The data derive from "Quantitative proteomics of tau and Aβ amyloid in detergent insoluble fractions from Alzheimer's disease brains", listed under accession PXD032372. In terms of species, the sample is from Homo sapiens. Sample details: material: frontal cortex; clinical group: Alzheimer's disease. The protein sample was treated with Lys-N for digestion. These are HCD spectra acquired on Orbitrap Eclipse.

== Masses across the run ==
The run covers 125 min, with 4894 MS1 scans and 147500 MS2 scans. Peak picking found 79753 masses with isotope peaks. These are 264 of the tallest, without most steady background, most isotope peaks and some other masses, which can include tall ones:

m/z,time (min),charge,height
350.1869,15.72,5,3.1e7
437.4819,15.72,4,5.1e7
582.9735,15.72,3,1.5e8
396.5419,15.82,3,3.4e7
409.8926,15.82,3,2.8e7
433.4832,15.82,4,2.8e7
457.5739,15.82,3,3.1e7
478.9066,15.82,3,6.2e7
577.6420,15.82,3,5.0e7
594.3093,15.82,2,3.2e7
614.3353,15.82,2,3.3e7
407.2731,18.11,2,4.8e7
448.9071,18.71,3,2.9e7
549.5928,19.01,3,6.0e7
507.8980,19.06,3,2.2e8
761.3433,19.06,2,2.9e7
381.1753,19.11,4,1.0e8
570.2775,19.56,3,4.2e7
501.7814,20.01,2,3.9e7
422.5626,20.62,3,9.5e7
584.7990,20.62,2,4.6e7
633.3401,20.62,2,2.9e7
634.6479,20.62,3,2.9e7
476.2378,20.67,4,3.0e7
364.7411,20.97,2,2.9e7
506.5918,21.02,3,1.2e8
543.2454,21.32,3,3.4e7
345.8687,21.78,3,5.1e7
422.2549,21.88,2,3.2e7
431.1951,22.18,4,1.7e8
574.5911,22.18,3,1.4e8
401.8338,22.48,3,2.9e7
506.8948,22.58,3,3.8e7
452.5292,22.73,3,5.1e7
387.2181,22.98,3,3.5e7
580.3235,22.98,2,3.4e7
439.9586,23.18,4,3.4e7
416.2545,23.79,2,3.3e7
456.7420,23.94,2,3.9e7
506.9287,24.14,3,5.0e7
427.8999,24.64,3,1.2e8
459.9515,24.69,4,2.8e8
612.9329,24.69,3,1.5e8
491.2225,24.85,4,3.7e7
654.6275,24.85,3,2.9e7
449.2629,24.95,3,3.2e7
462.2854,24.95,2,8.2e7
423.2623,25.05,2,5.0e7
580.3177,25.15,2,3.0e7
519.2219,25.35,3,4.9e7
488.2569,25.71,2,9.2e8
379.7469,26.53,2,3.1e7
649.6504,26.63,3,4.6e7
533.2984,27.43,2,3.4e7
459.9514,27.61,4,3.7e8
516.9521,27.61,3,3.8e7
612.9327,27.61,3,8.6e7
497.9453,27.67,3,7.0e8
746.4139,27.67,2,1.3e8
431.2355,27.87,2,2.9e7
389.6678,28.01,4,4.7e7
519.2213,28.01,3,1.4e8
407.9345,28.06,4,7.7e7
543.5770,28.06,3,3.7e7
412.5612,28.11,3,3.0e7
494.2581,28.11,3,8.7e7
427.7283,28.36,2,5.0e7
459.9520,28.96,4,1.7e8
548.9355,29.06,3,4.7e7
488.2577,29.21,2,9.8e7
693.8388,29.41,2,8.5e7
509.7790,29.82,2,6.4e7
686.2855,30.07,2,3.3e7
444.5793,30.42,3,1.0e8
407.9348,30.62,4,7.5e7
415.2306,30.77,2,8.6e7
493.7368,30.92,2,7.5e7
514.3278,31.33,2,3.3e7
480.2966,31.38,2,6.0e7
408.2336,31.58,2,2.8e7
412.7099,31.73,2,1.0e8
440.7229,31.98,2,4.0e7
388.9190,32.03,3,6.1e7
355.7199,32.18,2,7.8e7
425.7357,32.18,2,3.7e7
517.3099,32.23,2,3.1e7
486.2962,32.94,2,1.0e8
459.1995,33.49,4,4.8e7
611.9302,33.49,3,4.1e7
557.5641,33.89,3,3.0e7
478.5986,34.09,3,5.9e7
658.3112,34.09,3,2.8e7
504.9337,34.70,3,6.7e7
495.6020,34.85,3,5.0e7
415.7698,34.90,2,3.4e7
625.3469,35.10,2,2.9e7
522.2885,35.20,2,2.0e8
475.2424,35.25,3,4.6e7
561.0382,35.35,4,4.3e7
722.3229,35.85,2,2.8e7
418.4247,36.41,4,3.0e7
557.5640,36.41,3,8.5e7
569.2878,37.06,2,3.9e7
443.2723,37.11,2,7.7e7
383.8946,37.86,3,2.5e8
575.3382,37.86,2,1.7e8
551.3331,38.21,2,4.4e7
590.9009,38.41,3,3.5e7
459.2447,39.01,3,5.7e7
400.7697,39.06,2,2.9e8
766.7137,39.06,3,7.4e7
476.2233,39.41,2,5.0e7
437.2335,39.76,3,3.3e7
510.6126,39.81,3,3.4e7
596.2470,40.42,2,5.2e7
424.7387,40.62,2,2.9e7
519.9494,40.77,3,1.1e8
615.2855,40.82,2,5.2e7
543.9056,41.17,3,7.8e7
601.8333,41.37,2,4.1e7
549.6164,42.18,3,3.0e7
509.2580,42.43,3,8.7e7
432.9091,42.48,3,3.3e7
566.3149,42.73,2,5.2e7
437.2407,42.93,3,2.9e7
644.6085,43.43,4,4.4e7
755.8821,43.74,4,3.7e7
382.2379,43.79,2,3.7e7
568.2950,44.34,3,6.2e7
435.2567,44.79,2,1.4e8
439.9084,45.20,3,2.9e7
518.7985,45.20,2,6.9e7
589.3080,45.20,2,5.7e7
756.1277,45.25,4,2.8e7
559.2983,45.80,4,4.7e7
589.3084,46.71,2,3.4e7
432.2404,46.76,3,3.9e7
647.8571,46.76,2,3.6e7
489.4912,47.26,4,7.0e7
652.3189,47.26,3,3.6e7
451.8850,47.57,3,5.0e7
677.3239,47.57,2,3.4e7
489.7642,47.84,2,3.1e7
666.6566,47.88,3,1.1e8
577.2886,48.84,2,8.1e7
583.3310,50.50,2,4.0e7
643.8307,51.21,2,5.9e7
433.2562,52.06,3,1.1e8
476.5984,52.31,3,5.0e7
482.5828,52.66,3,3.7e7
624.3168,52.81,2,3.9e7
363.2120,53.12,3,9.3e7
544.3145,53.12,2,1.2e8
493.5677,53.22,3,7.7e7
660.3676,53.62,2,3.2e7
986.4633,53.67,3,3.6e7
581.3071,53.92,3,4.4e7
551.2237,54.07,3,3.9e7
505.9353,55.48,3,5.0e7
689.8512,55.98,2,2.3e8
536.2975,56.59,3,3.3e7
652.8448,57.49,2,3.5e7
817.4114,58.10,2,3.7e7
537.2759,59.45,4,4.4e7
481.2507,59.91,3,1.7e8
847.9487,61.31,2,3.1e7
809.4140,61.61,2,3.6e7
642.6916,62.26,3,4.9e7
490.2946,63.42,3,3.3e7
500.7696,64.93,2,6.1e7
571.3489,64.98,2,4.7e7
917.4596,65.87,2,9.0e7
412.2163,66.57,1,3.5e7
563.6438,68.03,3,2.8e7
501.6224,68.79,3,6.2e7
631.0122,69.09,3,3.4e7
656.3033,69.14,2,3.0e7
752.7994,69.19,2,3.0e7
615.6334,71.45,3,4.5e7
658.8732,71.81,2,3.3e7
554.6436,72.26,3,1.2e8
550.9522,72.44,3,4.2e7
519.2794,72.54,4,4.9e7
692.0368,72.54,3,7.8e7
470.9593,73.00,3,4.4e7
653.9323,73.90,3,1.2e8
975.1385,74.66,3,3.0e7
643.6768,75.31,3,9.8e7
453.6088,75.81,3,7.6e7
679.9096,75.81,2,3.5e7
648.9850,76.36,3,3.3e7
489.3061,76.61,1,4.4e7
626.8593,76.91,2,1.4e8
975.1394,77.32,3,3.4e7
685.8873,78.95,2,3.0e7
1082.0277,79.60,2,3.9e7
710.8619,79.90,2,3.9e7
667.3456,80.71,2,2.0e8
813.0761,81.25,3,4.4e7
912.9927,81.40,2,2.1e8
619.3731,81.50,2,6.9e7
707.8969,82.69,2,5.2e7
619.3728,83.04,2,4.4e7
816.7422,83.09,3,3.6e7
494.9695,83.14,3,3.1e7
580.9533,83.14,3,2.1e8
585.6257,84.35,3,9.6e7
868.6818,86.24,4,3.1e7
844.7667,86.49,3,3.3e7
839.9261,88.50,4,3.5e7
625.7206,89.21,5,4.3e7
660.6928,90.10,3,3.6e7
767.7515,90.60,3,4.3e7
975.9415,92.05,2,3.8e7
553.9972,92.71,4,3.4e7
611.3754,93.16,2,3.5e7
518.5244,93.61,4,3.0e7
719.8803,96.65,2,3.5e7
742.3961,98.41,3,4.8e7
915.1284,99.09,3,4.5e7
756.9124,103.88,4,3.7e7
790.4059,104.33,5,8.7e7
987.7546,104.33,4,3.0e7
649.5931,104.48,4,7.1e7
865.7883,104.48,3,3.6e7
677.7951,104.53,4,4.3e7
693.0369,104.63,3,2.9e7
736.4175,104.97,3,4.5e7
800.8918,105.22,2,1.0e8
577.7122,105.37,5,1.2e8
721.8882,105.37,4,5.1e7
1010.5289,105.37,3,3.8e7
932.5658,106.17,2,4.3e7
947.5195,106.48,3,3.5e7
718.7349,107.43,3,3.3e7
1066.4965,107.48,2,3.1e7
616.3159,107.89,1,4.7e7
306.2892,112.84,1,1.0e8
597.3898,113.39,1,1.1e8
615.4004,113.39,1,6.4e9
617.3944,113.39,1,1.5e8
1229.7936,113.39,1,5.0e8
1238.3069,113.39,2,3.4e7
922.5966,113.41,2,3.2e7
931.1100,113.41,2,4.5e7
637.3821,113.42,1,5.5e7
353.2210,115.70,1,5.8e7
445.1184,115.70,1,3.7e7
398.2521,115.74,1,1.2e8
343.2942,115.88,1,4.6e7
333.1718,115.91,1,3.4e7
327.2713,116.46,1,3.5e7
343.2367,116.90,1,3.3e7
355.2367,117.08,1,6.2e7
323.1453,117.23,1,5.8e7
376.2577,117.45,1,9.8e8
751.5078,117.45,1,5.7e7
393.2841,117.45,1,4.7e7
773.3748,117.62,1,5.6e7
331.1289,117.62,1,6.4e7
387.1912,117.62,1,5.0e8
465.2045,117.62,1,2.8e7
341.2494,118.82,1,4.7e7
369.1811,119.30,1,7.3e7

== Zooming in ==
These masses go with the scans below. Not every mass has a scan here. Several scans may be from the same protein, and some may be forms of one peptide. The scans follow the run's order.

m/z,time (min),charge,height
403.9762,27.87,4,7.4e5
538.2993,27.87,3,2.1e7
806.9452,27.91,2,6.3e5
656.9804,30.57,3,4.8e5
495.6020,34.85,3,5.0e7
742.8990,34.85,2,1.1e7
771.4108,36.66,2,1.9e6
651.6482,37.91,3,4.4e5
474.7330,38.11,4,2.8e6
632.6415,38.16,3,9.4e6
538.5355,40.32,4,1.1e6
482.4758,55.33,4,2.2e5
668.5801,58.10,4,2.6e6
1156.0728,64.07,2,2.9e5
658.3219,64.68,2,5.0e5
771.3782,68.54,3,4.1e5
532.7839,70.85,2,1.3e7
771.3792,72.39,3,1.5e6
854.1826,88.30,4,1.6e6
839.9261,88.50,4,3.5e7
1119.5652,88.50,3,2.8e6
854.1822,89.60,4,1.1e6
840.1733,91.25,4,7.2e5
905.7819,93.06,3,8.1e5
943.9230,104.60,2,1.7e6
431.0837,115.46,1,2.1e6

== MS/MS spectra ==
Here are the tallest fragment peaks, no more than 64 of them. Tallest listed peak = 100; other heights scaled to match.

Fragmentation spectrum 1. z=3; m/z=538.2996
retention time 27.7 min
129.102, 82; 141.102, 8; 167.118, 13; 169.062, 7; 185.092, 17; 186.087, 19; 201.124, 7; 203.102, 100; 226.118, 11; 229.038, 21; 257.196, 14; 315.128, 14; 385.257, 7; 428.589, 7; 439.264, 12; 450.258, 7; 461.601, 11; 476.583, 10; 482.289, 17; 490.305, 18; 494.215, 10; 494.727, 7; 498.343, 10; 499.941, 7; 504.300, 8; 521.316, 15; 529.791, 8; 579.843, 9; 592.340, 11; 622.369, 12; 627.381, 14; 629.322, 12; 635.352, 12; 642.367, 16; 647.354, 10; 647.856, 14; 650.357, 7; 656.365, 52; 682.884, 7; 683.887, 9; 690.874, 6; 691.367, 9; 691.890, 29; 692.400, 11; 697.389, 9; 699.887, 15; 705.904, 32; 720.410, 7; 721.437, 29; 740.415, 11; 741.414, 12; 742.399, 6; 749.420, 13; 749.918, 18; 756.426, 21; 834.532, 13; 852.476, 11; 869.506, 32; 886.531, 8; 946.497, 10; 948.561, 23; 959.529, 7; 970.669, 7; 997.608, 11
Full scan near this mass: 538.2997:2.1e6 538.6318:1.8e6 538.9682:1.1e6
Top hit: KKQIEELKGQEVSP
Posterior probability: 99%
Protein: Ubiquitin carboxyl-terminal hydrolase isozyme L1 (UCHL1, P09936)
Annotation: 203.102 (y2), 129.102 (b2(2+)), 656.365 (b11(2+)), 869.506 (b7), 705.904 (b12(2+)), 756.426 (b6), 186.087 (int(GQ)), 749.918 (b13(2+) isotope), 490.305 (b8-H2O(2+)), 185.092 (y2-H2O), 627.381 (b5), 257.196 (b2), 647.856 (b11-NH3(2+)), 315.128 (int(GQE)), 749.420 (b13(2+)), 740.415 (b13-H2O(2+)), 997.608 (b8), 852.476 (b7-NH3), 498.343 (b4), 647.354 (b11-H2O(2+)), 697.389 (b12-NH3(2+)), 385.257 (b3)

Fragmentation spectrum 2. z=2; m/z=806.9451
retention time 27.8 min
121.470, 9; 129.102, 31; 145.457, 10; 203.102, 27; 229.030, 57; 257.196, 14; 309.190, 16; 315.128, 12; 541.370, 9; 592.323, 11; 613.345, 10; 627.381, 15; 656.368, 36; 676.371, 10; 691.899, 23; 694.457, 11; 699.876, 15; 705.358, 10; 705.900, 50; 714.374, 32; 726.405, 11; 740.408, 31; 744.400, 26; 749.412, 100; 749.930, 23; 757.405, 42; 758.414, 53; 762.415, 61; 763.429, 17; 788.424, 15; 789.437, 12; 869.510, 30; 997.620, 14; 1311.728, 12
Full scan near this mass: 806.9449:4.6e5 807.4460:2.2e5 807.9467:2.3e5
Same neutral mass as scan 1, in a different charge state and at about the same time. Shared peaks include scan 1's b2, b5, b7, b11(2+), b12(2+), b13(2+) and y2.
Top hit: KKQIEELKGQEVSP
Posterior probability: 99%
Protein: Ubiquitin carboxyl-terminal hydrolase isozyme L1 (UCHL1, P09936)
Annotation: 749.412 (b13(2+)), 705.900 (b12(2+)), 656.368 (b11(2+)), 740.408 (b13-H2O(2+)), 869.510 (b7), 203.102 (y2), 627.381 (b5), 257.196 (b2), 1311.728 (b11), 315.128 (int(GQE))

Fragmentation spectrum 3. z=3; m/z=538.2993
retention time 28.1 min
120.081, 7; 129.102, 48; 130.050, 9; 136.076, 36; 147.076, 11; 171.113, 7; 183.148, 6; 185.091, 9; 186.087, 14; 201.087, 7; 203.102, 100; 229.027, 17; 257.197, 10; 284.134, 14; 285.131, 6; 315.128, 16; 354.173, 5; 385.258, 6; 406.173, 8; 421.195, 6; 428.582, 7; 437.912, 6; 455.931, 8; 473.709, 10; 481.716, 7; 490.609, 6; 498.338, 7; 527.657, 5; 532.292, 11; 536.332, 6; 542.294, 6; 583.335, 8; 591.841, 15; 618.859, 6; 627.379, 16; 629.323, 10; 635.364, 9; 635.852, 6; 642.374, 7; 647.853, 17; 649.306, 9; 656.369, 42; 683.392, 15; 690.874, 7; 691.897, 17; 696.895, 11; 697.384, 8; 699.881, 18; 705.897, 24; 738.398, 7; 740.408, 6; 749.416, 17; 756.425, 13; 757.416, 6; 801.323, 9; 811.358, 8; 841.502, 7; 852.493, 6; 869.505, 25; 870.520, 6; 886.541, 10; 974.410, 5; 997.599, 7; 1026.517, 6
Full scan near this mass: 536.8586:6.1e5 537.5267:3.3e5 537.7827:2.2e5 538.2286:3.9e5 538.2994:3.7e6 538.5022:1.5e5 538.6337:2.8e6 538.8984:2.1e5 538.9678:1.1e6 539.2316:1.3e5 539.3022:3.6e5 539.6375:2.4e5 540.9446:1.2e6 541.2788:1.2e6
The same neutral mass as scan 2, in a different charge state and at about the same time. Shared peaks include that scan's b2, b5, b7, b11(2+), b12(2+), b13(2+) and y2.
Top hit: KKQIEELKGQEVSP
Posterior probability: 99%
Protein: Ubiquitin carboxyl-terminal hydrolase isozyme L1 (UCHL1, P09936)
Annotation: 203.102 (y2), 129.102 (b2(2+)), 656.369 (b11(2+)), 869.505 (b7), 705.897 (b12(2+)), 749.416 (b13(2+)), 647.853 (b11-NH3(2+)), 315.128 (int(GQE)), 627.379 (b5), 591.841 (b10(2+)), 186.087 (int(GQ)), 756.425 (b6), 696.895 (b12-H2O(2+)), 532.292 (p-H2O(3+)), 257.197 (b2), 185.091 (y2-H2O), 583.335 (b10-NH3(2+)), 697.384 (b12-NH3(2+)), 997.599 (b8), 498.338 (b4), 385.258 (b3), 740.408 (b13-H2O(2+))

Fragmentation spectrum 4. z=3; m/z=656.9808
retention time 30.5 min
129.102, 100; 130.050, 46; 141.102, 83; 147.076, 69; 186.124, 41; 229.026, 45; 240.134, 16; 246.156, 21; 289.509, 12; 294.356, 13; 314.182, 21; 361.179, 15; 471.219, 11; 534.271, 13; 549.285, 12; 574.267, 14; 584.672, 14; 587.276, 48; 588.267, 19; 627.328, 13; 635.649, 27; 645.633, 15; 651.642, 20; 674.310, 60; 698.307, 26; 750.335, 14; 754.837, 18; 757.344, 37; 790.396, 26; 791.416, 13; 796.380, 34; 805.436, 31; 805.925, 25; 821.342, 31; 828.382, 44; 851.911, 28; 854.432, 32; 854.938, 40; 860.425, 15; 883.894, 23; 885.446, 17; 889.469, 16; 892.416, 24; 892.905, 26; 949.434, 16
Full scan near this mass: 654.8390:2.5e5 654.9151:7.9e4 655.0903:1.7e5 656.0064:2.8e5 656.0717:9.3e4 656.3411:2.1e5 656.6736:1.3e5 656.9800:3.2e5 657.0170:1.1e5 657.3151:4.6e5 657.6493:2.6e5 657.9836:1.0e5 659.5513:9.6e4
Top hit: (+57.02)-KQFLSETEKM(+15.99)SPEDRA
Posterior probability: 50%
Close rivals: K(+57.02)QFLSETEKM(+15.99)SPEDRA - 35%
Protein: Ubiquitin carboxyl-terminal hydrolase isozyme L1 (UCHL1, P09936)
Annotation (first sequence): 674.310 (y6), 587.276 (y5), 828.382 (y14(2+)), 186.124 (b1), 757.344 (y7-CH4SO), 796.380 (b13-NH3(2+)), 821.342 (y7), 635.649 (p-CH4SO(3+)), 790.396 (b6), 698.307 (y12(2+)), 892.416 (y15(2+)), 883.894 (y15-NH3(2+)), 314.182 (b2), 246.156 (y2), 754.837 (y13(2+)), 885.446 (y8-CH4SO), 949.434 (y8), 361.179 (y3)

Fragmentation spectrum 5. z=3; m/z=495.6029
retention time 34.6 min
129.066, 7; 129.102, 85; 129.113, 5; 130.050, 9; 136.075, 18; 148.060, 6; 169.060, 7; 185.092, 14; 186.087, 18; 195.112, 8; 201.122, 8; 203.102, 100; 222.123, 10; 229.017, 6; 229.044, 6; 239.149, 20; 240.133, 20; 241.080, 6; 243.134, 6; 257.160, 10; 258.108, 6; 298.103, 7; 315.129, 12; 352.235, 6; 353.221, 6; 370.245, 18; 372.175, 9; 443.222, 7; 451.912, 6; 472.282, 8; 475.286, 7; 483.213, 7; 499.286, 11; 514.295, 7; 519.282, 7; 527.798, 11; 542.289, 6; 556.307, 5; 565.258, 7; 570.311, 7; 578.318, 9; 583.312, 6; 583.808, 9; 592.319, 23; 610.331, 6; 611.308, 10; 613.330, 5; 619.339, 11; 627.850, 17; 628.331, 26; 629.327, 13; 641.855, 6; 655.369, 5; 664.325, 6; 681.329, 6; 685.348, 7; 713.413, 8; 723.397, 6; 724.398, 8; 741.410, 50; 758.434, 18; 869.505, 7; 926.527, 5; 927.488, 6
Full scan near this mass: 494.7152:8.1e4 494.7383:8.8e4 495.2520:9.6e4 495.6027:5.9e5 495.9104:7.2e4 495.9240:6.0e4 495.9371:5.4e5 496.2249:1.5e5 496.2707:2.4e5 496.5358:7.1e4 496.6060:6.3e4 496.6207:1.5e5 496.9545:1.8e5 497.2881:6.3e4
Relative to scan 2, this peptide measures about 128.09 Da lighter. Recurring here: that scan's y2. Shifted by that mass, divided by the ion's charge: that scan's b5 to 499.286 (b4 here), b7 to 741.410 (b6 here), b11(2+) to 592.319 (b10(2+) here), b12(2+) to 641.855 (b11(2+) here).
Top hit: KQIEELKGQEVSP
Posterior probability: 99%
Protein: Ubiquitin carboxyl-terminal hydrolase isozyme L1 (UCHL1, P09936)
Annotation: 203.102 (y2), 741.410 (b6), 628.331 (b5), 592.319 (b10(2+)), 240.133 (b2-NH3), 239.149 (b2-H2O), 186.087 (int(GQ)), 370.245 (b3), 185.092 (y2-H2O), 315.129 (int(GQE)), 499.286 (b4), 527.798 (b9(2+)), 611.308 (b5-NH3), 257.160 (b2), 583.808 (b10-NH3(2+)), 372.175 (int(IEE)), 713.413 (a6), 443.222 (int(KGQE)), 519.282 (b9-NH3(2+)), 869.505 (b7), 243.134 (int(IE)), 641.855 (b11(2+)), 258.108 (int(QE)), 353.221 (b3-NH3), 583.312 (b10-H2O(2+)), 723.397 (b6-H2O), 352.235 (b3-H2O), 926.527 (b8)

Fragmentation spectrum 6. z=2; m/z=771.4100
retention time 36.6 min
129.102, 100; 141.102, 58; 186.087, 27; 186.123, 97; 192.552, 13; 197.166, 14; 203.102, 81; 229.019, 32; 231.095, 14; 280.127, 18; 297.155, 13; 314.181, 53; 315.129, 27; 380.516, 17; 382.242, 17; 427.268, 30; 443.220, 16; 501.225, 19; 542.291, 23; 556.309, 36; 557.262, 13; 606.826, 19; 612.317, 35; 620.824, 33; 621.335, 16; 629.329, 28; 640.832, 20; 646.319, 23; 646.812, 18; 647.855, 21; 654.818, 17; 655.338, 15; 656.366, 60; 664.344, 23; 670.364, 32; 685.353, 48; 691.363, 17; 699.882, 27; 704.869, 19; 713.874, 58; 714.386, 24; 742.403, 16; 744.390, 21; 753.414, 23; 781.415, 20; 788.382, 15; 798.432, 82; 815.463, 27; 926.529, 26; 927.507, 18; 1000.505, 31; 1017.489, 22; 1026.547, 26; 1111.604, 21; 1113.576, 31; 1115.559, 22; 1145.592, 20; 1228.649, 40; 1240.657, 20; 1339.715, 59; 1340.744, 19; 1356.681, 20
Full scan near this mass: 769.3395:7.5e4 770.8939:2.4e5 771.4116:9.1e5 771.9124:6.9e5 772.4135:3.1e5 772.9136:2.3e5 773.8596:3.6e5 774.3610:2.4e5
Compared with scan 5, this peptide measures about 57.02 Da heavier. The peaks in common include scan 5's y2. Shifted by that mass: that scan's b2 to 314.181, b3 to 427.268, b4 to 556.309, b5 to 685.353, b6 to 798.432.
Top hit: (+57.02)-KQIEELKGQEVSP
Posterior probability: 70%
Close rivals: K(+57.02)QIEELKGQEVSP - 20%
Protein: Ubiquitin carboxyl-terminal hydrolase isozyme L1 (UCHL1, P09936)
Annotation (first sequence): 186.123 (b1), 798.432 (b6), 203.102 (y2), 1339.715 (b11), 713.874 (b12(2+)), 314.181 (b2), 685.353 (b5), 1228.649 (y11), 556.309 (b4), 612.317 (b10-NH3(2+)), 620.824 (b10(2+)), 670.364 (b11(2+)), 427.268 (b3), 186.087 (int(GQ)), 315.129 (int(GQE)), 926.529 (b7), 1115.559 (y10), 1111.604 (b9), 744.390 (y7), 1240.657 (b10), 1356.681 (y12), 781.415 (b6-NH3), 704.869 (b12-H2O(2+)), 297.155 (b2-NH3)

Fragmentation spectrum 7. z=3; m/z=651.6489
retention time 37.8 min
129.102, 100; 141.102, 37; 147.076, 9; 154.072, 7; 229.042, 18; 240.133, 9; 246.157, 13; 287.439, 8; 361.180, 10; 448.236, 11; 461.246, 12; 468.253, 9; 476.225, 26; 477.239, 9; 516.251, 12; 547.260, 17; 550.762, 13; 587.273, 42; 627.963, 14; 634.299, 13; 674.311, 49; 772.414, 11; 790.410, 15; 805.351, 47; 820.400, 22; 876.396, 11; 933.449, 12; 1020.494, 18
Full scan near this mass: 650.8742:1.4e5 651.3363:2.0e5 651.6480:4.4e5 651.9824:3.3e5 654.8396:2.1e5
Top hit: KQFLSE(+57.02)TEKMSPEDRA
Posterior probability: 35%
Close rivals: (+57.02)-KQFLSETEKMSPEDRA - 10%
Protein: Ubiquitin carboxyl-terminal hydrolase isozyme L1 (UCHL1, P09936), if the peptide is right
Annotation (first sequence): 674.311 (y6), 805.351 (y7), 587.273 (y5), 1020.494 (b8), 790.410 (b6), 246.157 (y2), 933.449 (y8), 361.180 (y3), 240.133 (b2-NH3)

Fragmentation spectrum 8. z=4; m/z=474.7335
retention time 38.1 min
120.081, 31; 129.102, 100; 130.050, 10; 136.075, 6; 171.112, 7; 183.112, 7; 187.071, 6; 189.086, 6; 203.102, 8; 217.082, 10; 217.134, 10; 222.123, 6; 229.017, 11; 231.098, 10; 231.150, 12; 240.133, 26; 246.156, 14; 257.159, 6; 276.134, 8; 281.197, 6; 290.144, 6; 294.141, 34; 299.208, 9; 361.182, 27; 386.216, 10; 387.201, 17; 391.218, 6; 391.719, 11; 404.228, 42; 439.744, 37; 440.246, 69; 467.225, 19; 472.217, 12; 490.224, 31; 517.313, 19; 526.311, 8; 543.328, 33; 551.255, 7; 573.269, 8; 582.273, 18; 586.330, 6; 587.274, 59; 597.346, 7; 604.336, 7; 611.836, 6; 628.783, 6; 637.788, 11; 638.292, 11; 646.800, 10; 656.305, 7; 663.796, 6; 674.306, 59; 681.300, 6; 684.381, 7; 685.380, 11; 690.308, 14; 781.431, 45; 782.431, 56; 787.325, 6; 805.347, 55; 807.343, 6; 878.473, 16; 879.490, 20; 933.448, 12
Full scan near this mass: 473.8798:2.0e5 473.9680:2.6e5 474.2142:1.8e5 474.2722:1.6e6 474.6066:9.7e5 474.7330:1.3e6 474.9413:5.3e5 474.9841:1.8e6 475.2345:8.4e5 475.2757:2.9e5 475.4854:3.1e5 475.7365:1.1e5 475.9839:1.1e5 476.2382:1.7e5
Top hit: KQFLSETEKMSPEDRA
Posterior probability: 99%
Protein: Ubiquitin carboxyl-terminal hydrolase isozyme L1 (UCHL1, P09936)
Annotation: 674.306 (y6), 587.274 (y5), 805.347 (y7), 404.228 (b3), 294.141 (y5(2+)), 120.081 (b2-H2O(2+)), 490.224 (y4), 361.182 (y3), 240.133 (b2-NH3), 467.225 (y8(2+)), 517.313 (b4), 582.273 (y10(2+)), 387.201 (b3-NH3), 246.156 (y2), 690.308 (y12(2+)), 472.217 (y4-H2O), 933.448 (y8), 638.292 (y11-H2O(2+) isotope), 637.788 (y11-H2O(2+)), 646.800 (y11(2+)), 231.098 (int(ET)), 386.216 (b3-H2O), 217.082 (int(SE)), 573.269 (y10-H2O(2+)), 203.102 (int(ET-CO)), 276.134 (int(QF)), 656.305 (y6-H2O), 604.336 (b5), 189.086 (int(SE-CO)), 257.159 (b2), 681.300 (y12-H2O(2+)), 787.325 (y7-H2O), 586.330 (b5-H2O)
Probably mixed in: KAVPFPPSHRLTA, 3+, precursor 474.27. Ions: 299.208 (b3), 543.328 (b5), 597.346 (y5), 684.381 (y6), 781.431 (y7)

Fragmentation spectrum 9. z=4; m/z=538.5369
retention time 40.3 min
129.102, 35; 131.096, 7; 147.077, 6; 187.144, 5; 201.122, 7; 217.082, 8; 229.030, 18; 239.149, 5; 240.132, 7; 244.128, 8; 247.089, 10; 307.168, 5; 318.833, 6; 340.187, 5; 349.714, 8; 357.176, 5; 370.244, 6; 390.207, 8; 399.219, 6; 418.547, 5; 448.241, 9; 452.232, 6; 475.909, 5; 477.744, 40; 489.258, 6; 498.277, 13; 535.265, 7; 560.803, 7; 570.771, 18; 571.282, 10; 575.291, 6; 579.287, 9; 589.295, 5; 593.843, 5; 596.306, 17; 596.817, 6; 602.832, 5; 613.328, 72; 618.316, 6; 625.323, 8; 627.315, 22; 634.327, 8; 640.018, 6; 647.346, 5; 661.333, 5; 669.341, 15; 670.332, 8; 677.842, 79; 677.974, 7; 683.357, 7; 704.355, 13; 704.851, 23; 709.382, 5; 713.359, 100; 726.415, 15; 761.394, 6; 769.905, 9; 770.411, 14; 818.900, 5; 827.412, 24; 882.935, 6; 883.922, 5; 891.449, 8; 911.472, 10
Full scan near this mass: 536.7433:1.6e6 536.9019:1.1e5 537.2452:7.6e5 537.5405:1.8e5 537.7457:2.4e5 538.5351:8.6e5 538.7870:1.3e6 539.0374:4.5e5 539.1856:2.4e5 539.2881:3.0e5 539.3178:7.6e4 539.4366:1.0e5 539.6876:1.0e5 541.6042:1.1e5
Top hit: KQLQDIATLADQRRAAHES
Posterior probability: 99%
Protein: Importin-7 (IPO7, O95373)
Annotation: 713.359 (y13(2+)), 677.842 (y12(2+)), 613.328 (b5), 477.744 (y8(2+)), 827.412 (y15(2+)), 704.851 (y13-NH3(2+)), 627.315 (y11(2+)), 570.771 (y10(2+)), 596.306 (b5-NH3), 726.415 (b6), 669.341 (y12-NH3(2+)), 770.411 (y14(2+) isotope), 704.355 (y13-H2O(2+)), 769.905 (y14(2+)), 891.449 (y16(2+)), 217.082 (y2-H2O), 670.332 (y6), 535.265 (y9(2+)), 240.132 (b2-NH3), 761.394 (y14-NH3(2+)), 452.232 (y12(3+)), 370.244 (b3), 618.316 (y11-H2O(2+)), 318.833 (y8(3+)), 882.935 (y16-NH3(2+)), 357.176 (y9(3+)), 418.547 (y11(3+)), 239.149 (b2-H2O), 475.909 (y13(3+)), 307.168 (b5(2+)), 709.382 (b6-NH3), 818.900 (y15-NH3(2+))

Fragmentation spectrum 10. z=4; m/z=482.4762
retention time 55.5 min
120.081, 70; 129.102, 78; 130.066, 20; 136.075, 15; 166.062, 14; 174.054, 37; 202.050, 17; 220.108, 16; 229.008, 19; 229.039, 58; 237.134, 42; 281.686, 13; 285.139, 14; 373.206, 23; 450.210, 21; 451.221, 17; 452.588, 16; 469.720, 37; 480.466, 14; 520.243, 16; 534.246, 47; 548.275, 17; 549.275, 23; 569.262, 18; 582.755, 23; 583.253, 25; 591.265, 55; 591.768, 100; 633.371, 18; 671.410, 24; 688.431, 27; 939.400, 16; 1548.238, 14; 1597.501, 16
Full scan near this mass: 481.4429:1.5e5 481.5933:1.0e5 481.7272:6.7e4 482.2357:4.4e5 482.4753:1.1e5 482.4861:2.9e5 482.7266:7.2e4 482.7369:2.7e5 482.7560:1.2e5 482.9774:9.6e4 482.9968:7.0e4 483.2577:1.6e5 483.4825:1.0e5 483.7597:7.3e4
Top hit: unknown

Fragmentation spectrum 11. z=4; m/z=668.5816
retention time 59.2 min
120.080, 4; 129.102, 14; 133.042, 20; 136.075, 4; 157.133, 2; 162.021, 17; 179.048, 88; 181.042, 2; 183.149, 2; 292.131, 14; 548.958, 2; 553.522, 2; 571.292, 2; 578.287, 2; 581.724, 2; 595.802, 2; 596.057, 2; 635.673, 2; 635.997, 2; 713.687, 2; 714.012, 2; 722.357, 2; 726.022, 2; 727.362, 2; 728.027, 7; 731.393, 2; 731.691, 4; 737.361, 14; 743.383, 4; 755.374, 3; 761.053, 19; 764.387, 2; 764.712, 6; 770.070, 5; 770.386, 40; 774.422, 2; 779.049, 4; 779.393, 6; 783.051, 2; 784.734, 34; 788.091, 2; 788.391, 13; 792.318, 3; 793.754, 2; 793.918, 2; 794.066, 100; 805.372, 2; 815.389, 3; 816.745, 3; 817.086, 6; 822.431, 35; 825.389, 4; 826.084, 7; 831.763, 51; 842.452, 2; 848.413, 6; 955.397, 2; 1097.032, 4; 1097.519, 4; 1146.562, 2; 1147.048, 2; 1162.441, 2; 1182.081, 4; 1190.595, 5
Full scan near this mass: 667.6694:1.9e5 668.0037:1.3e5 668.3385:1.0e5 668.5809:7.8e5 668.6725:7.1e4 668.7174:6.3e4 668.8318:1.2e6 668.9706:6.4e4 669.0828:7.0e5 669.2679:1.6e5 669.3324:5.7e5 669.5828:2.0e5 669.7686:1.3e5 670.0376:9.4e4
Top hit: KVC(+57.02)REFTEREQGEVRFSAVALC(+57.02)
Posterior probability: 90%
Protein: Ubiquitin carboxyl-terminal hydrolase isozyme L1 (UCHL1, P09936)
Annotation: 794.066 (b20(3+)), 179.048 (y1), 831.763 (b21(3+)), 770.386 (b19(3+)), 133.042 (imm C(cam)), 737.361 (b18(3+)), 292.131 (y2), 848.413 (y21(3+)), 1190.595 (b20(2+)), 120.080 (imm F), 1097.032 (b18-NH3(2+)), 1182.081 (b20-NH3(2+)), 825.389 (b13(2+)), 815.389 (y20(3+)), 1146.562 (b19-NH3(2+)), 713.687 (b17(3+)), 595.802 (y11-H2O(2+))

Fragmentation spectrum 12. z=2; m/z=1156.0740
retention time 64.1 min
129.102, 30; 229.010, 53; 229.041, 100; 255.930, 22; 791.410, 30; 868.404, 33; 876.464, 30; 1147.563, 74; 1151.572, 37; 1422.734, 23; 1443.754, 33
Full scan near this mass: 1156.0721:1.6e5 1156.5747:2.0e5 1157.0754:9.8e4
Top hit: KQTIGNSC(+57.02)GTIGLIHAVANNQD
Posterior probability: 60%
Protein: Ubiquitin carboxyl-terminal hydrolase isozyme L1 (UCHL1, P09936), if the peptide is right
Annotation: 1147.563 (p-NH3(2+)), 1151.572 (y11), 1443.754 (b14), 868.404 (y8), 1422.734 (y14)

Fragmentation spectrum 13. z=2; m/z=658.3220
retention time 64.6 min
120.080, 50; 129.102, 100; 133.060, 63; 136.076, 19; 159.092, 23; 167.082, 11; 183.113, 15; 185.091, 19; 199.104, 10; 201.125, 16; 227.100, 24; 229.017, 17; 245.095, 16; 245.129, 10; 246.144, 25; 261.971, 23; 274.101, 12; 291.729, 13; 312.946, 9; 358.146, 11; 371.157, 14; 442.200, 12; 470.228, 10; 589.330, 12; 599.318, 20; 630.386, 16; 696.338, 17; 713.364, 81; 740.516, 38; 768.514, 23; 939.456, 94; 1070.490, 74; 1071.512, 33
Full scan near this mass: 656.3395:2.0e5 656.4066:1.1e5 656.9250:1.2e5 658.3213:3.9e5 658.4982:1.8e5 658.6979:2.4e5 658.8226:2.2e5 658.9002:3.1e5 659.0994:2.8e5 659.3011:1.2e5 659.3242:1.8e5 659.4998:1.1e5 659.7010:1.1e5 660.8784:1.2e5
Top hit: KPMEINPEMLN
Posterior probability: 99%
Protein: Ubiquitin carboxyl-terminal hydrolase isozyme L1 (UCHL1, P09936)
Annotation: 939.456 (b8), 713.364 (b6), 1070.490 (b9), 133.060 (y1), 246.144 (y2), 227.100 (int(PE)), 599.318 (b5), 696.338 (b6-NH3), 245.129 (int(ML)), 470.228 (b8(2+))

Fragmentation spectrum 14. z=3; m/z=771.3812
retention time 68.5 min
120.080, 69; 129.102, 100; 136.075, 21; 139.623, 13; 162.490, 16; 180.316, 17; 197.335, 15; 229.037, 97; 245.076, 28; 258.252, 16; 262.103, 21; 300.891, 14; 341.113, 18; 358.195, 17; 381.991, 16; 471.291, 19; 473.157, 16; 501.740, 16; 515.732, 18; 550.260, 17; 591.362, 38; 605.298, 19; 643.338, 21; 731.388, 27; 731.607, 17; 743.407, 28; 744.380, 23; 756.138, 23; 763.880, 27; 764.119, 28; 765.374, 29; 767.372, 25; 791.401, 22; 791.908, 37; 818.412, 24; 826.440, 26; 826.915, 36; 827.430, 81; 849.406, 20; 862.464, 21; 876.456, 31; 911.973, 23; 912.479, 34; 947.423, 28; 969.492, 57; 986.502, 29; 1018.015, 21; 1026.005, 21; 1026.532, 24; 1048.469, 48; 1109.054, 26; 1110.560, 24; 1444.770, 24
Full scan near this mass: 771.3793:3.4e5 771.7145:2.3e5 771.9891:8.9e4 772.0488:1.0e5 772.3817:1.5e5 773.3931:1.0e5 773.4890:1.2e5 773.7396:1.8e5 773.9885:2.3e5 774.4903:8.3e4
Top hit: KQTIGN(+0.98)SC(+57.02)GTIGLIHAVANNQD
Posterior probability: 85%
Protein: Ubiquitin carboxyl-terminal hydrolase isozyme L1 (UCHL1, P09936)
Annotation: 120.080 (b2-H2O(2+)), 1048.469 (b10), 791.908 (b15(2+) isotope), 826.915 (b16(2+)), 912.479 (b18(2+) isotope), 876.456 (b17(2+)), 765.374 (p-H2O(3+)), 947.423 (b9), 245.076 (y2-NH3), 818.412 (b16-NH3(2+)), 911.973 (b18(2+)), 791.401 (b15(2+)), 262.103 (y2), 643.338 (b6), 1026.005 (b20(2+)), 471.291 (b4), 515.732 (b10-H2O(2+)), 473.157 (y4-NH3)

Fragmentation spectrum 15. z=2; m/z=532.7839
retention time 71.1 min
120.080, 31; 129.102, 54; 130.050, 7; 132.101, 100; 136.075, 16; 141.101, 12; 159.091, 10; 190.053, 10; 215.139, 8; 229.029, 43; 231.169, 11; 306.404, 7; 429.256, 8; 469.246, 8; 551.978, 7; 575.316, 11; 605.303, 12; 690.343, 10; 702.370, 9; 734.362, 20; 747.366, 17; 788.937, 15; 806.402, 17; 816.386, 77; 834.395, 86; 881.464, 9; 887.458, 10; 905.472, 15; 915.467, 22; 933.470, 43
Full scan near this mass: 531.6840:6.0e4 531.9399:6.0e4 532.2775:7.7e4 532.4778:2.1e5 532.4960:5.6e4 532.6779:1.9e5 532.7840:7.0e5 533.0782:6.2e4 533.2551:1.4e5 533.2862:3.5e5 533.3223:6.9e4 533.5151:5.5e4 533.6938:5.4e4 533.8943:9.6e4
Top hit: KLGFEDGSVL
Posterior probability: 99%
Protein: Ubiquitin carboxyl-terminal hydrolase isozyme L1 (UCHL1, P09936)
Annotation: 132.101 (y1), 834.395 (b8), 816.386 (b8-H2O), 933.470 (b9), 120.080 (imm F), 806.402 (a8), 747.366 (b7), 905.472 (a9), 231.169 (y2), 575.316 (b5), 690.343 (b6)

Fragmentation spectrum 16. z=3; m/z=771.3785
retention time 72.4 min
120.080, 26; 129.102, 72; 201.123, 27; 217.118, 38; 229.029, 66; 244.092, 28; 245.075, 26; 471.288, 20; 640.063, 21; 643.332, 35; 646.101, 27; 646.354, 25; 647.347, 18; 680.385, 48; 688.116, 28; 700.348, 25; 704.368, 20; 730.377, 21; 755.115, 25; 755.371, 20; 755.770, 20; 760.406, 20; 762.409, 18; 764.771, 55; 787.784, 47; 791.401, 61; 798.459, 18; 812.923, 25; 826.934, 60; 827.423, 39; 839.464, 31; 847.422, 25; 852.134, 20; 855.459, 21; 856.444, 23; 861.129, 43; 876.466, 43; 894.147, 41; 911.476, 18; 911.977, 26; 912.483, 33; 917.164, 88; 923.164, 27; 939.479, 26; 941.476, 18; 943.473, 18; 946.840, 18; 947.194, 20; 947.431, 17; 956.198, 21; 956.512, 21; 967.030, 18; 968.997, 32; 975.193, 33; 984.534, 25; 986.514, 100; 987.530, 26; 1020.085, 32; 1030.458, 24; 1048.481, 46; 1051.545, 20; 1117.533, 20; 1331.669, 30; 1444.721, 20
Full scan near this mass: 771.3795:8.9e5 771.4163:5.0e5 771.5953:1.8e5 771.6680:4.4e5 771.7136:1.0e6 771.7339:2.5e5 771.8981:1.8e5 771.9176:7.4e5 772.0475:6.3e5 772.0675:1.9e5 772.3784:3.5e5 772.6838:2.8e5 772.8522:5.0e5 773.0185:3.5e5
The same precursor as scan 14, but 4 min later. Shared peaks include that scan's b4, b6, b9, b10, b15(2+), b16(2+), b17(2+) and b18(2+).
Top hit: KQTIGN(+0.98)SC(+57.02)GTIGLIHAVANNQD
Posterior probability: 85%
Close rivals: KQ(+0.98)TIGNSC(+57.02)GTIGLIHAVANNQD - 10%
Protein: Ubiquitin carboxyl-terminal hydrolase isozyme L1 (UCHL1, P09936)
Annotation (first sequence): 791.401 (b15(2+)), 826.934 (b16(2+)), 1048.481 (b10), 876.466 (b17(2+)), 643.332 (b6), 912.483 (b18(2+) isotope), 968.997 (b19(2+)), 1331.669 (b13), 244.092 (y2-H2O), 120.080 (b2-H2O(2+)), 911.977 (b18(2+)), 245.075 (y2-NH3), 1030.458 (b10-H2O), 730.377 (b7), 471.288 (b4), 1444.721 (b14), 947.431 (b9)

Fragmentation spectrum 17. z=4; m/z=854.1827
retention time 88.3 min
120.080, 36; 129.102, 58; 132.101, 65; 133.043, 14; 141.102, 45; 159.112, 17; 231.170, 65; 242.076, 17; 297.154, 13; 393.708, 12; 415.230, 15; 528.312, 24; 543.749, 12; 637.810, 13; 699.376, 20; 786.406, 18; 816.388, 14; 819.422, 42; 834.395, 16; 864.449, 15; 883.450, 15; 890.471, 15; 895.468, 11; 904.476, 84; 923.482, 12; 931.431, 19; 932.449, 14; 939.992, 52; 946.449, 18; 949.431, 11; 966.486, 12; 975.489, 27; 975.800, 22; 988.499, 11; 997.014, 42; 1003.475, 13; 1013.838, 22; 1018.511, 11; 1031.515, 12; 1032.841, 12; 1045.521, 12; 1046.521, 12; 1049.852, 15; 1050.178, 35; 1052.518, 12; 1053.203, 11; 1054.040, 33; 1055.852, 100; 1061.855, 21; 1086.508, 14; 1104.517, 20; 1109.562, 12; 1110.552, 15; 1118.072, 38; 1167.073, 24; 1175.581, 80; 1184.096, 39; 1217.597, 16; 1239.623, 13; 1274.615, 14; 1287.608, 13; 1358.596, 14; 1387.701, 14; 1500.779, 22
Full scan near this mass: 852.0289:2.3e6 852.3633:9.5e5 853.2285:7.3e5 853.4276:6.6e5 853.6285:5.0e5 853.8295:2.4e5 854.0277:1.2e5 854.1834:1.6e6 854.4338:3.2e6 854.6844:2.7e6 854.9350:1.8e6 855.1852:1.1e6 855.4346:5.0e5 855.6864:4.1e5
Top hit: not identified

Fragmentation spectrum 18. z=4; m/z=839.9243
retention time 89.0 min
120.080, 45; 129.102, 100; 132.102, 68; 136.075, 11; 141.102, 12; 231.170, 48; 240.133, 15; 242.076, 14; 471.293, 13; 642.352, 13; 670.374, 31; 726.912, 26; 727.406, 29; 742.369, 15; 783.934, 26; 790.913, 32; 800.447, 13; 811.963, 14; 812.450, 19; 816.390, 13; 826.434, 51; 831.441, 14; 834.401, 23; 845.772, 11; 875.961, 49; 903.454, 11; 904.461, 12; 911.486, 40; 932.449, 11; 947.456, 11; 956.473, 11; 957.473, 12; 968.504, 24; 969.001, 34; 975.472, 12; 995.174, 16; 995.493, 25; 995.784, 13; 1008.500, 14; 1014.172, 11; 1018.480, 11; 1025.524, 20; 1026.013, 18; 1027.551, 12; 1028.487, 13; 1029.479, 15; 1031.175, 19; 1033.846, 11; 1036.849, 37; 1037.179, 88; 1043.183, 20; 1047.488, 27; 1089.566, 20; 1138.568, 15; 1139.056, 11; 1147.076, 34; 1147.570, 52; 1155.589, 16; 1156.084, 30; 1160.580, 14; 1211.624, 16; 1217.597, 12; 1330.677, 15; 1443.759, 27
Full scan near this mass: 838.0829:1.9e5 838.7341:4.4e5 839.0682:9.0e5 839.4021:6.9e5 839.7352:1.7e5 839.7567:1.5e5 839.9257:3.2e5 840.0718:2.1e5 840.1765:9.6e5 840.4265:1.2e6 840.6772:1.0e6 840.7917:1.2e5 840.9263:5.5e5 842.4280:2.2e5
Top hit: KQTIGNSC(+57.02)GTIGLIHAVANNQDKLGFEDGSVL
Posterior probability: 99%
Protein: Ubiquitin carboxyl-terminal hydrolase isozyme L1 (UCHL1, P09936)
Annotation: 132.102 (y1), 1147.570 (b22(2+) isotope), 826.434 (b16(2+)), 875.961 (b17(2+)), 231.170 (y2), 120.080 (b2-H2O(2+)), 911.486 (b18(2+)), 969.001 (b19(2+) isotope), 1147.076 (b22(2+)), 790.913 (b15(2+)), 1156.084 (y22(2+) isotope), 1443.759 (b14), 1047.488 (b10), 968.504 (b19(2+)), 1025.524 (b20(2+)), 1089.566 (b21(2+)), 1155.589 (y22(2+)), 1330.677 (b13), 240.133 (b2-NH3), 1138.568 (b22-NH3(2+)), 1029.479 (b10-H2O), 1160.580 (b11), 642.352 (b6), 471.293 (b4), 957.473 (y18(2+)), 1217.597 (b12), 956.473 (b27(3+))

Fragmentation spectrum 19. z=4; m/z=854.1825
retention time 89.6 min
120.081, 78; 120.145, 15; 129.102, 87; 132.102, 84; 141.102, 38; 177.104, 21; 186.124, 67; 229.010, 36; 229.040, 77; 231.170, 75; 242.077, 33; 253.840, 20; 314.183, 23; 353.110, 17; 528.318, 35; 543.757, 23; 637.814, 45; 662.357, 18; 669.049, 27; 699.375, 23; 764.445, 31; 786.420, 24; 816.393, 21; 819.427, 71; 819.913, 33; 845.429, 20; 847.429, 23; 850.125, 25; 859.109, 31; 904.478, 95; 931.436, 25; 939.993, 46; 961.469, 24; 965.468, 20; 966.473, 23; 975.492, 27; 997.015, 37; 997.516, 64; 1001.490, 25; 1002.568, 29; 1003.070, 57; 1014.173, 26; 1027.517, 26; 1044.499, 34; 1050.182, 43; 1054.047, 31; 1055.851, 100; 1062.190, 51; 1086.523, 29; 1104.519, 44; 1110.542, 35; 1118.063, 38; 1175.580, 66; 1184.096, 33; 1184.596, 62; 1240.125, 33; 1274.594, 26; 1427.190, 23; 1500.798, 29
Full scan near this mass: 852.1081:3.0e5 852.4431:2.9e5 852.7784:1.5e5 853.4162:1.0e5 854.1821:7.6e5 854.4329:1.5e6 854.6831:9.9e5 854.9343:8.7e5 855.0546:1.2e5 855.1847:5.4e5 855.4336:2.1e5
Compared with scan 18, this peptide measures about 57.03 Da heavier. The peaks in common include scan 18's y1 and y2. Shifted by that mass, divided by the ion's charge: scan 18's b4 to 528.318, b6 to 699.375, b10 to 1104.519, b14 to 1500.798, b15(2+) to 819.427.
Top hit: (+57.02)-KQTIGNSC(+57.02)GTIGLIHAVANNQDKLGFEDGSVL
Posterior probability: 65%
Close rivals: K(+57.02)QTIGNSC(+57.02)GTIGLIHAVANNQDKLGFEDGSVL - 20%
Protein: Ubiquitin carboxyl-terminal hydrolase isozyme L1 (UCHL1, P09936)
Annotation (first sequence): 904.478 (b17(2+)), 132.102 (y1), 120.081 (imm F), 231.170 (y2), 819.427 (b15(2+)), 186.124 (b1), 1175.580 (b22(2+)), 997.516 (b19(2+) isotope), 939.993 (b18(2+)), 637.814 (b12(2+)), 1104.519 (b10), 1118.063 (b21(2+)), 997.015 (b19(2+)), 528.318 (b4), 1054.047 (b20(2+)), 1500.798 (b14), 975.492 (b27(3+)), 1274.594 (b12), 786.420 (b7), 314.183 (b2), 699.375 (b6), 543.757 (b10-H2O(2+))

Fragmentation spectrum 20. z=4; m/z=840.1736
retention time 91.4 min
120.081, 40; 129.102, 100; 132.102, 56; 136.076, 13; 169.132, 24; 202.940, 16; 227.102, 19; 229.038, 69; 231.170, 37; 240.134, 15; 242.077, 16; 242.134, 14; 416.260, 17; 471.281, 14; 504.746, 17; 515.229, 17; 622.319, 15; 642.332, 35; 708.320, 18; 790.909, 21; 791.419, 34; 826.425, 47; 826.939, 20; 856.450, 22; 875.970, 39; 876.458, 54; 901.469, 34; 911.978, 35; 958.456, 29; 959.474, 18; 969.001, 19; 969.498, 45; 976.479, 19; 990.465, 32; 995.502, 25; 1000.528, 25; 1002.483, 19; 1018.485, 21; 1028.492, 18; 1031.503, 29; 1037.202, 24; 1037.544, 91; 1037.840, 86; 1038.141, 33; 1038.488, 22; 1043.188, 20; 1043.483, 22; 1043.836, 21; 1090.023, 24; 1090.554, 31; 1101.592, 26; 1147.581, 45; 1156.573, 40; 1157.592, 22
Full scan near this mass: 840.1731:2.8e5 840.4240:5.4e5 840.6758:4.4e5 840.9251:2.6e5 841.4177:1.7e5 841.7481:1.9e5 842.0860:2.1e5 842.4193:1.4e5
Top hit: KQTIGN(+0.98)SC(+57.02)GTIGLIHAVANNQDKLGFEDGSVL
Posterior probability: 45%
Close rivals: KQTIGNSC(+57.02)GTIGLIHAVAN(+0.98)NQDKLGFEDGSVL - 25%; KQ(+0.98)TIGNSC(+57.02)GTIGLIHAVANNQDKLGFEDGSVL - 10%
Protein: Ubiquitin carboxyl-terminal hydrolase isozyme L1 (UCHL1, P09936), if the peptide is right
Annotation (first sequence): 132.102 (y1), 876.458 (b17(2+)), 1147.581 (b22(2+)), 120.081 (b2-H2O(2+)), 231.170 (y2), 911.978 (b18(2+)), 791.419 (b15(2+)), 1090.554 (y21-NH3(2+)), 826.939 (b16(2+)), 1043.188 (b30(3+)), 969.001 (b19(2+)), 240.134 (b2-NH3)

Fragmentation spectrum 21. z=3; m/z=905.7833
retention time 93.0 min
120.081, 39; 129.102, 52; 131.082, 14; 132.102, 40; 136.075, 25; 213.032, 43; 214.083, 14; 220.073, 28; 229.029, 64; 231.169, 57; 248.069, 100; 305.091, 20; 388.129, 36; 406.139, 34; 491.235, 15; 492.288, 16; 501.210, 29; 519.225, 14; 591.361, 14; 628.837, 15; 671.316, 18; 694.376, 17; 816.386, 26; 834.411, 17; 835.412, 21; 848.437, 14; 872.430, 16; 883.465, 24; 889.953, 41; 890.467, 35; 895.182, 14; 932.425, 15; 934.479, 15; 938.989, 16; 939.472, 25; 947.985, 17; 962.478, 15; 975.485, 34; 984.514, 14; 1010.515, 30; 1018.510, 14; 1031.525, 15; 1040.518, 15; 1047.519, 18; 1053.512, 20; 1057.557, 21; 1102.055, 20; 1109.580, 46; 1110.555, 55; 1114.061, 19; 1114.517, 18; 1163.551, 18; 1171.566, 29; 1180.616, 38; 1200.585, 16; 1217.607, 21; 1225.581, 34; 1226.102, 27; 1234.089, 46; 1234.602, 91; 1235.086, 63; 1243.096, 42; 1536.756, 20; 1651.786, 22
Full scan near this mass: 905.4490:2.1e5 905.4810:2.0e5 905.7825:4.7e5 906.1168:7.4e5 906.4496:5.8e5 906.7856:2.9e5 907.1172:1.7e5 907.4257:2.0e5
Relative to scan 18, the neutral mass is about 641.34 Da lighter. Shared peaks include scan 18's y1 and y2. Shifted by that mass: that scan's b10 to 406.139 (b4 here).
Top hit: SC(+57.02)GTIGLIHAVANNQDKLGFEDGSVL
Posterior probability: 99%
Protein: Ubiquitin carboxyl-terminal hydrolase isozyme L1 (UCHL1, P09936)
Annotation: 248.069 (b2), 231.169 (y2), 1109.580 (b11), 1234.089 (b24-H2O(2+)), 1243.096 (b24(2+)), 132.102 (y1), 120.081 (imm F), 1180.616 (b12), 388.129 (b4-H2O), 406.139 (b4), 975.485 (b19(2+)), 1010.515 (b10), 501.210 (b5-H2O), 220.073 (a2), 939.472 (b9), 1651.786 (b16), 305.091 (b3), 1536.756 (b15), 1047.519 (y10-NH3), 671.316 (b7-H2O), 1040.518 (b20-NH3(2+)), 519.225 (b5)

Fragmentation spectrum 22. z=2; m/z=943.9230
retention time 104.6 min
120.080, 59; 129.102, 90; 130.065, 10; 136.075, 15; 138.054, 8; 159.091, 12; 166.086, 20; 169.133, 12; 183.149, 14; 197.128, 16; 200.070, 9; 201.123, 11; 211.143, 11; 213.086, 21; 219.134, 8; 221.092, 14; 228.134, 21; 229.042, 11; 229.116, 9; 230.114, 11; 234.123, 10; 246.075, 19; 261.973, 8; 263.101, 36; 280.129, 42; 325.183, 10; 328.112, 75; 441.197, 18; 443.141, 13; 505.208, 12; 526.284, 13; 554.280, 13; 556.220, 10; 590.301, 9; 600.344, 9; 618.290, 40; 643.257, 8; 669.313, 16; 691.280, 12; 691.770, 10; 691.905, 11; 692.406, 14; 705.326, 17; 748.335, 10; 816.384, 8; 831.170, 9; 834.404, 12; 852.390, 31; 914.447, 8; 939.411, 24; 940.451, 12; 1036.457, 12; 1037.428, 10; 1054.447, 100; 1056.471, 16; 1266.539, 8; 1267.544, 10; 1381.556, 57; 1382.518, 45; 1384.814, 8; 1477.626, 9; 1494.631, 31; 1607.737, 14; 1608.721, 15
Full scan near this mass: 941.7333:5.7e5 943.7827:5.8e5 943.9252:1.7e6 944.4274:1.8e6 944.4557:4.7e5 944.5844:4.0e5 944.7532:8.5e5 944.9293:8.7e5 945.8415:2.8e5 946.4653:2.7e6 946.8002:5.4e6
Top hit: KTC(+57.02)DISFSDPDDLLNF
Posterior probability: 99%
Protein: NEDD8-conjugating enzyme Ubc12 (UBE2M, P61081)
Annotation: 1054.447 (b9), 328.112 (int(DPD)), 120.080 (imm F), 1381.556 (b12), 280.129 (y2), 618.290 (b5), 263.101 (y2-NH3), 1494.631 (b13), 852.390 (b7), 939.411 (b8), 213.086 (int(DP)), 228.134 (int(LN)), 166.086 (y1), 441.197 (int(PDDL)), 705.326 (b6), 1607.737 (b14), 443.141 (int(DPDD)), 554.280 (int(PDDLL)), 505.208 (b4), 691.280 (b12(2+)), 201.123 (int(IS)), 1037.428 (b9-NH3), 1267.544 (b11 isotope), 1477.626 (b13-NH3), 229.116 (int(DI)), 816.384 (y7-NH3), 1266.539 (b11)

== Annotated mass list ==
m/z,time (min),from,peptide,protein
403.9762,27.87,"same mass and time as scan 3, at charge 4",KKQIEELKGQEVSP,UCHL1
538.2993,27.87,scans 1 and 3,KKQIEELKGQEVSP,UCHL1
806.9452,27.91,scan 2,KKQIEELKGQEVSP,UCHL1
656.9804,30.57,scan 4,(+57.02)-KQFLSETEKM(+15.99)SPEDRA (site uncertain),UCHL1
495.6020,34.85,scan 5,KQIEELKGQEVSP,UCHL1
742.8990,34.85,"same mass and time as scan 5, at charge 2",KQIEELKGQEVSP,UCHL1
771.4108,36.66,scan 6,(+57.02)-KQIEELKGQEVSP (site uncertain),UCHL1
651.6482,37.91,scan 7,KQFLSE(+57.02)TEKMSPEDRA (only a guess),"UCHL1, if the peptide is right"
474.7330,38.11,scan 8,KQFLSETEKMSPEDRA,UCHL1
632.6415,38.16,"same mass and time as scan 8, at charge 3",KQFLSETEKMSPEDRA,UCHL1
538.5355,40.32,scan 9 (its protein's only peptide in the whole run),KQLQDIATLADQRRAAHES,IPO7 (rests on one peptide)
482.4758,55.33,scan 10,unassigned,-
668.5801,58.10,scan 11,KVC(+57.02)REFTEREQGEVRFSAVALC(+57.02),UCHL1
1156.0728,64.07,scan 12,KQTIGNSC(+57.02)GTIGLIHAVANNQD (uncertain),"UCHL1, if the peptide is right"
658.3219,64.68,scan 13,KPMEINPEMLN,UCHL1
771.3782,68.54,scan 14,KQTIGN(+0.98)SC(+57.02)GTIGLIHAVANNQD,UCHL1
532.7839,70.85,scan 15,KLGFEDGSVL,UCHL1
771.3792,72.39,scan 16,KQTIGN(+0.98)SC(+57.02)GTIGLIHAVANNQD (site uncertain),UCHL1
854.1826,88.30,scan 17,unassigned,-
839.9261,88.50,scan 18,KQTIGNSC(+57.02)GTIGLIHAVANNQDKLGFEDGSVL,UCHL1
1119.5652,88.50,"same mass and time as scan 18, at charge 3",KQTIGNSC(+57.02)GTIGLIHAVANNQDKLGFEDGSVL,UCHL1
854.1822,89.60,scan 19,(+57.02)-KQTIGNSC(+57.02)GTIGLIHAVANNQDKLGFEDGSVL (site uncertain),UCHL1
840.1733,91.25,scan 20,KQTIGN(+0.98)SC(+57.02)GTIGLIHAVANNQDKLGFEDGSVL (only a guess),"UCHL1, if the peptide is right"
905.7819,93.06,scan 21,SC(+57.02)GTIGLIHAVANNQDKLGFEDGSVL,UCHL1
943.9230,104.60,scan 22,KTC(+57.02)DISFSDPDDLLNF,UBE2M
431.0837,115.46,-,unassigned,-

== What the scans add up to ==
- Scans 1, 2, 3, 4, 5, 6, 8, 11, 13, 14, 15, 16, 18, 19 and 21: 9 peptides of Ubiquitin carboxyl-terminal hydrolase isozyme L1 (UCHL1, P09936). These scans cover residues 4-14, 64-77, 83-130 and 199-220 of its 223 residues. Scans 7, 12 and 20 may belong here too.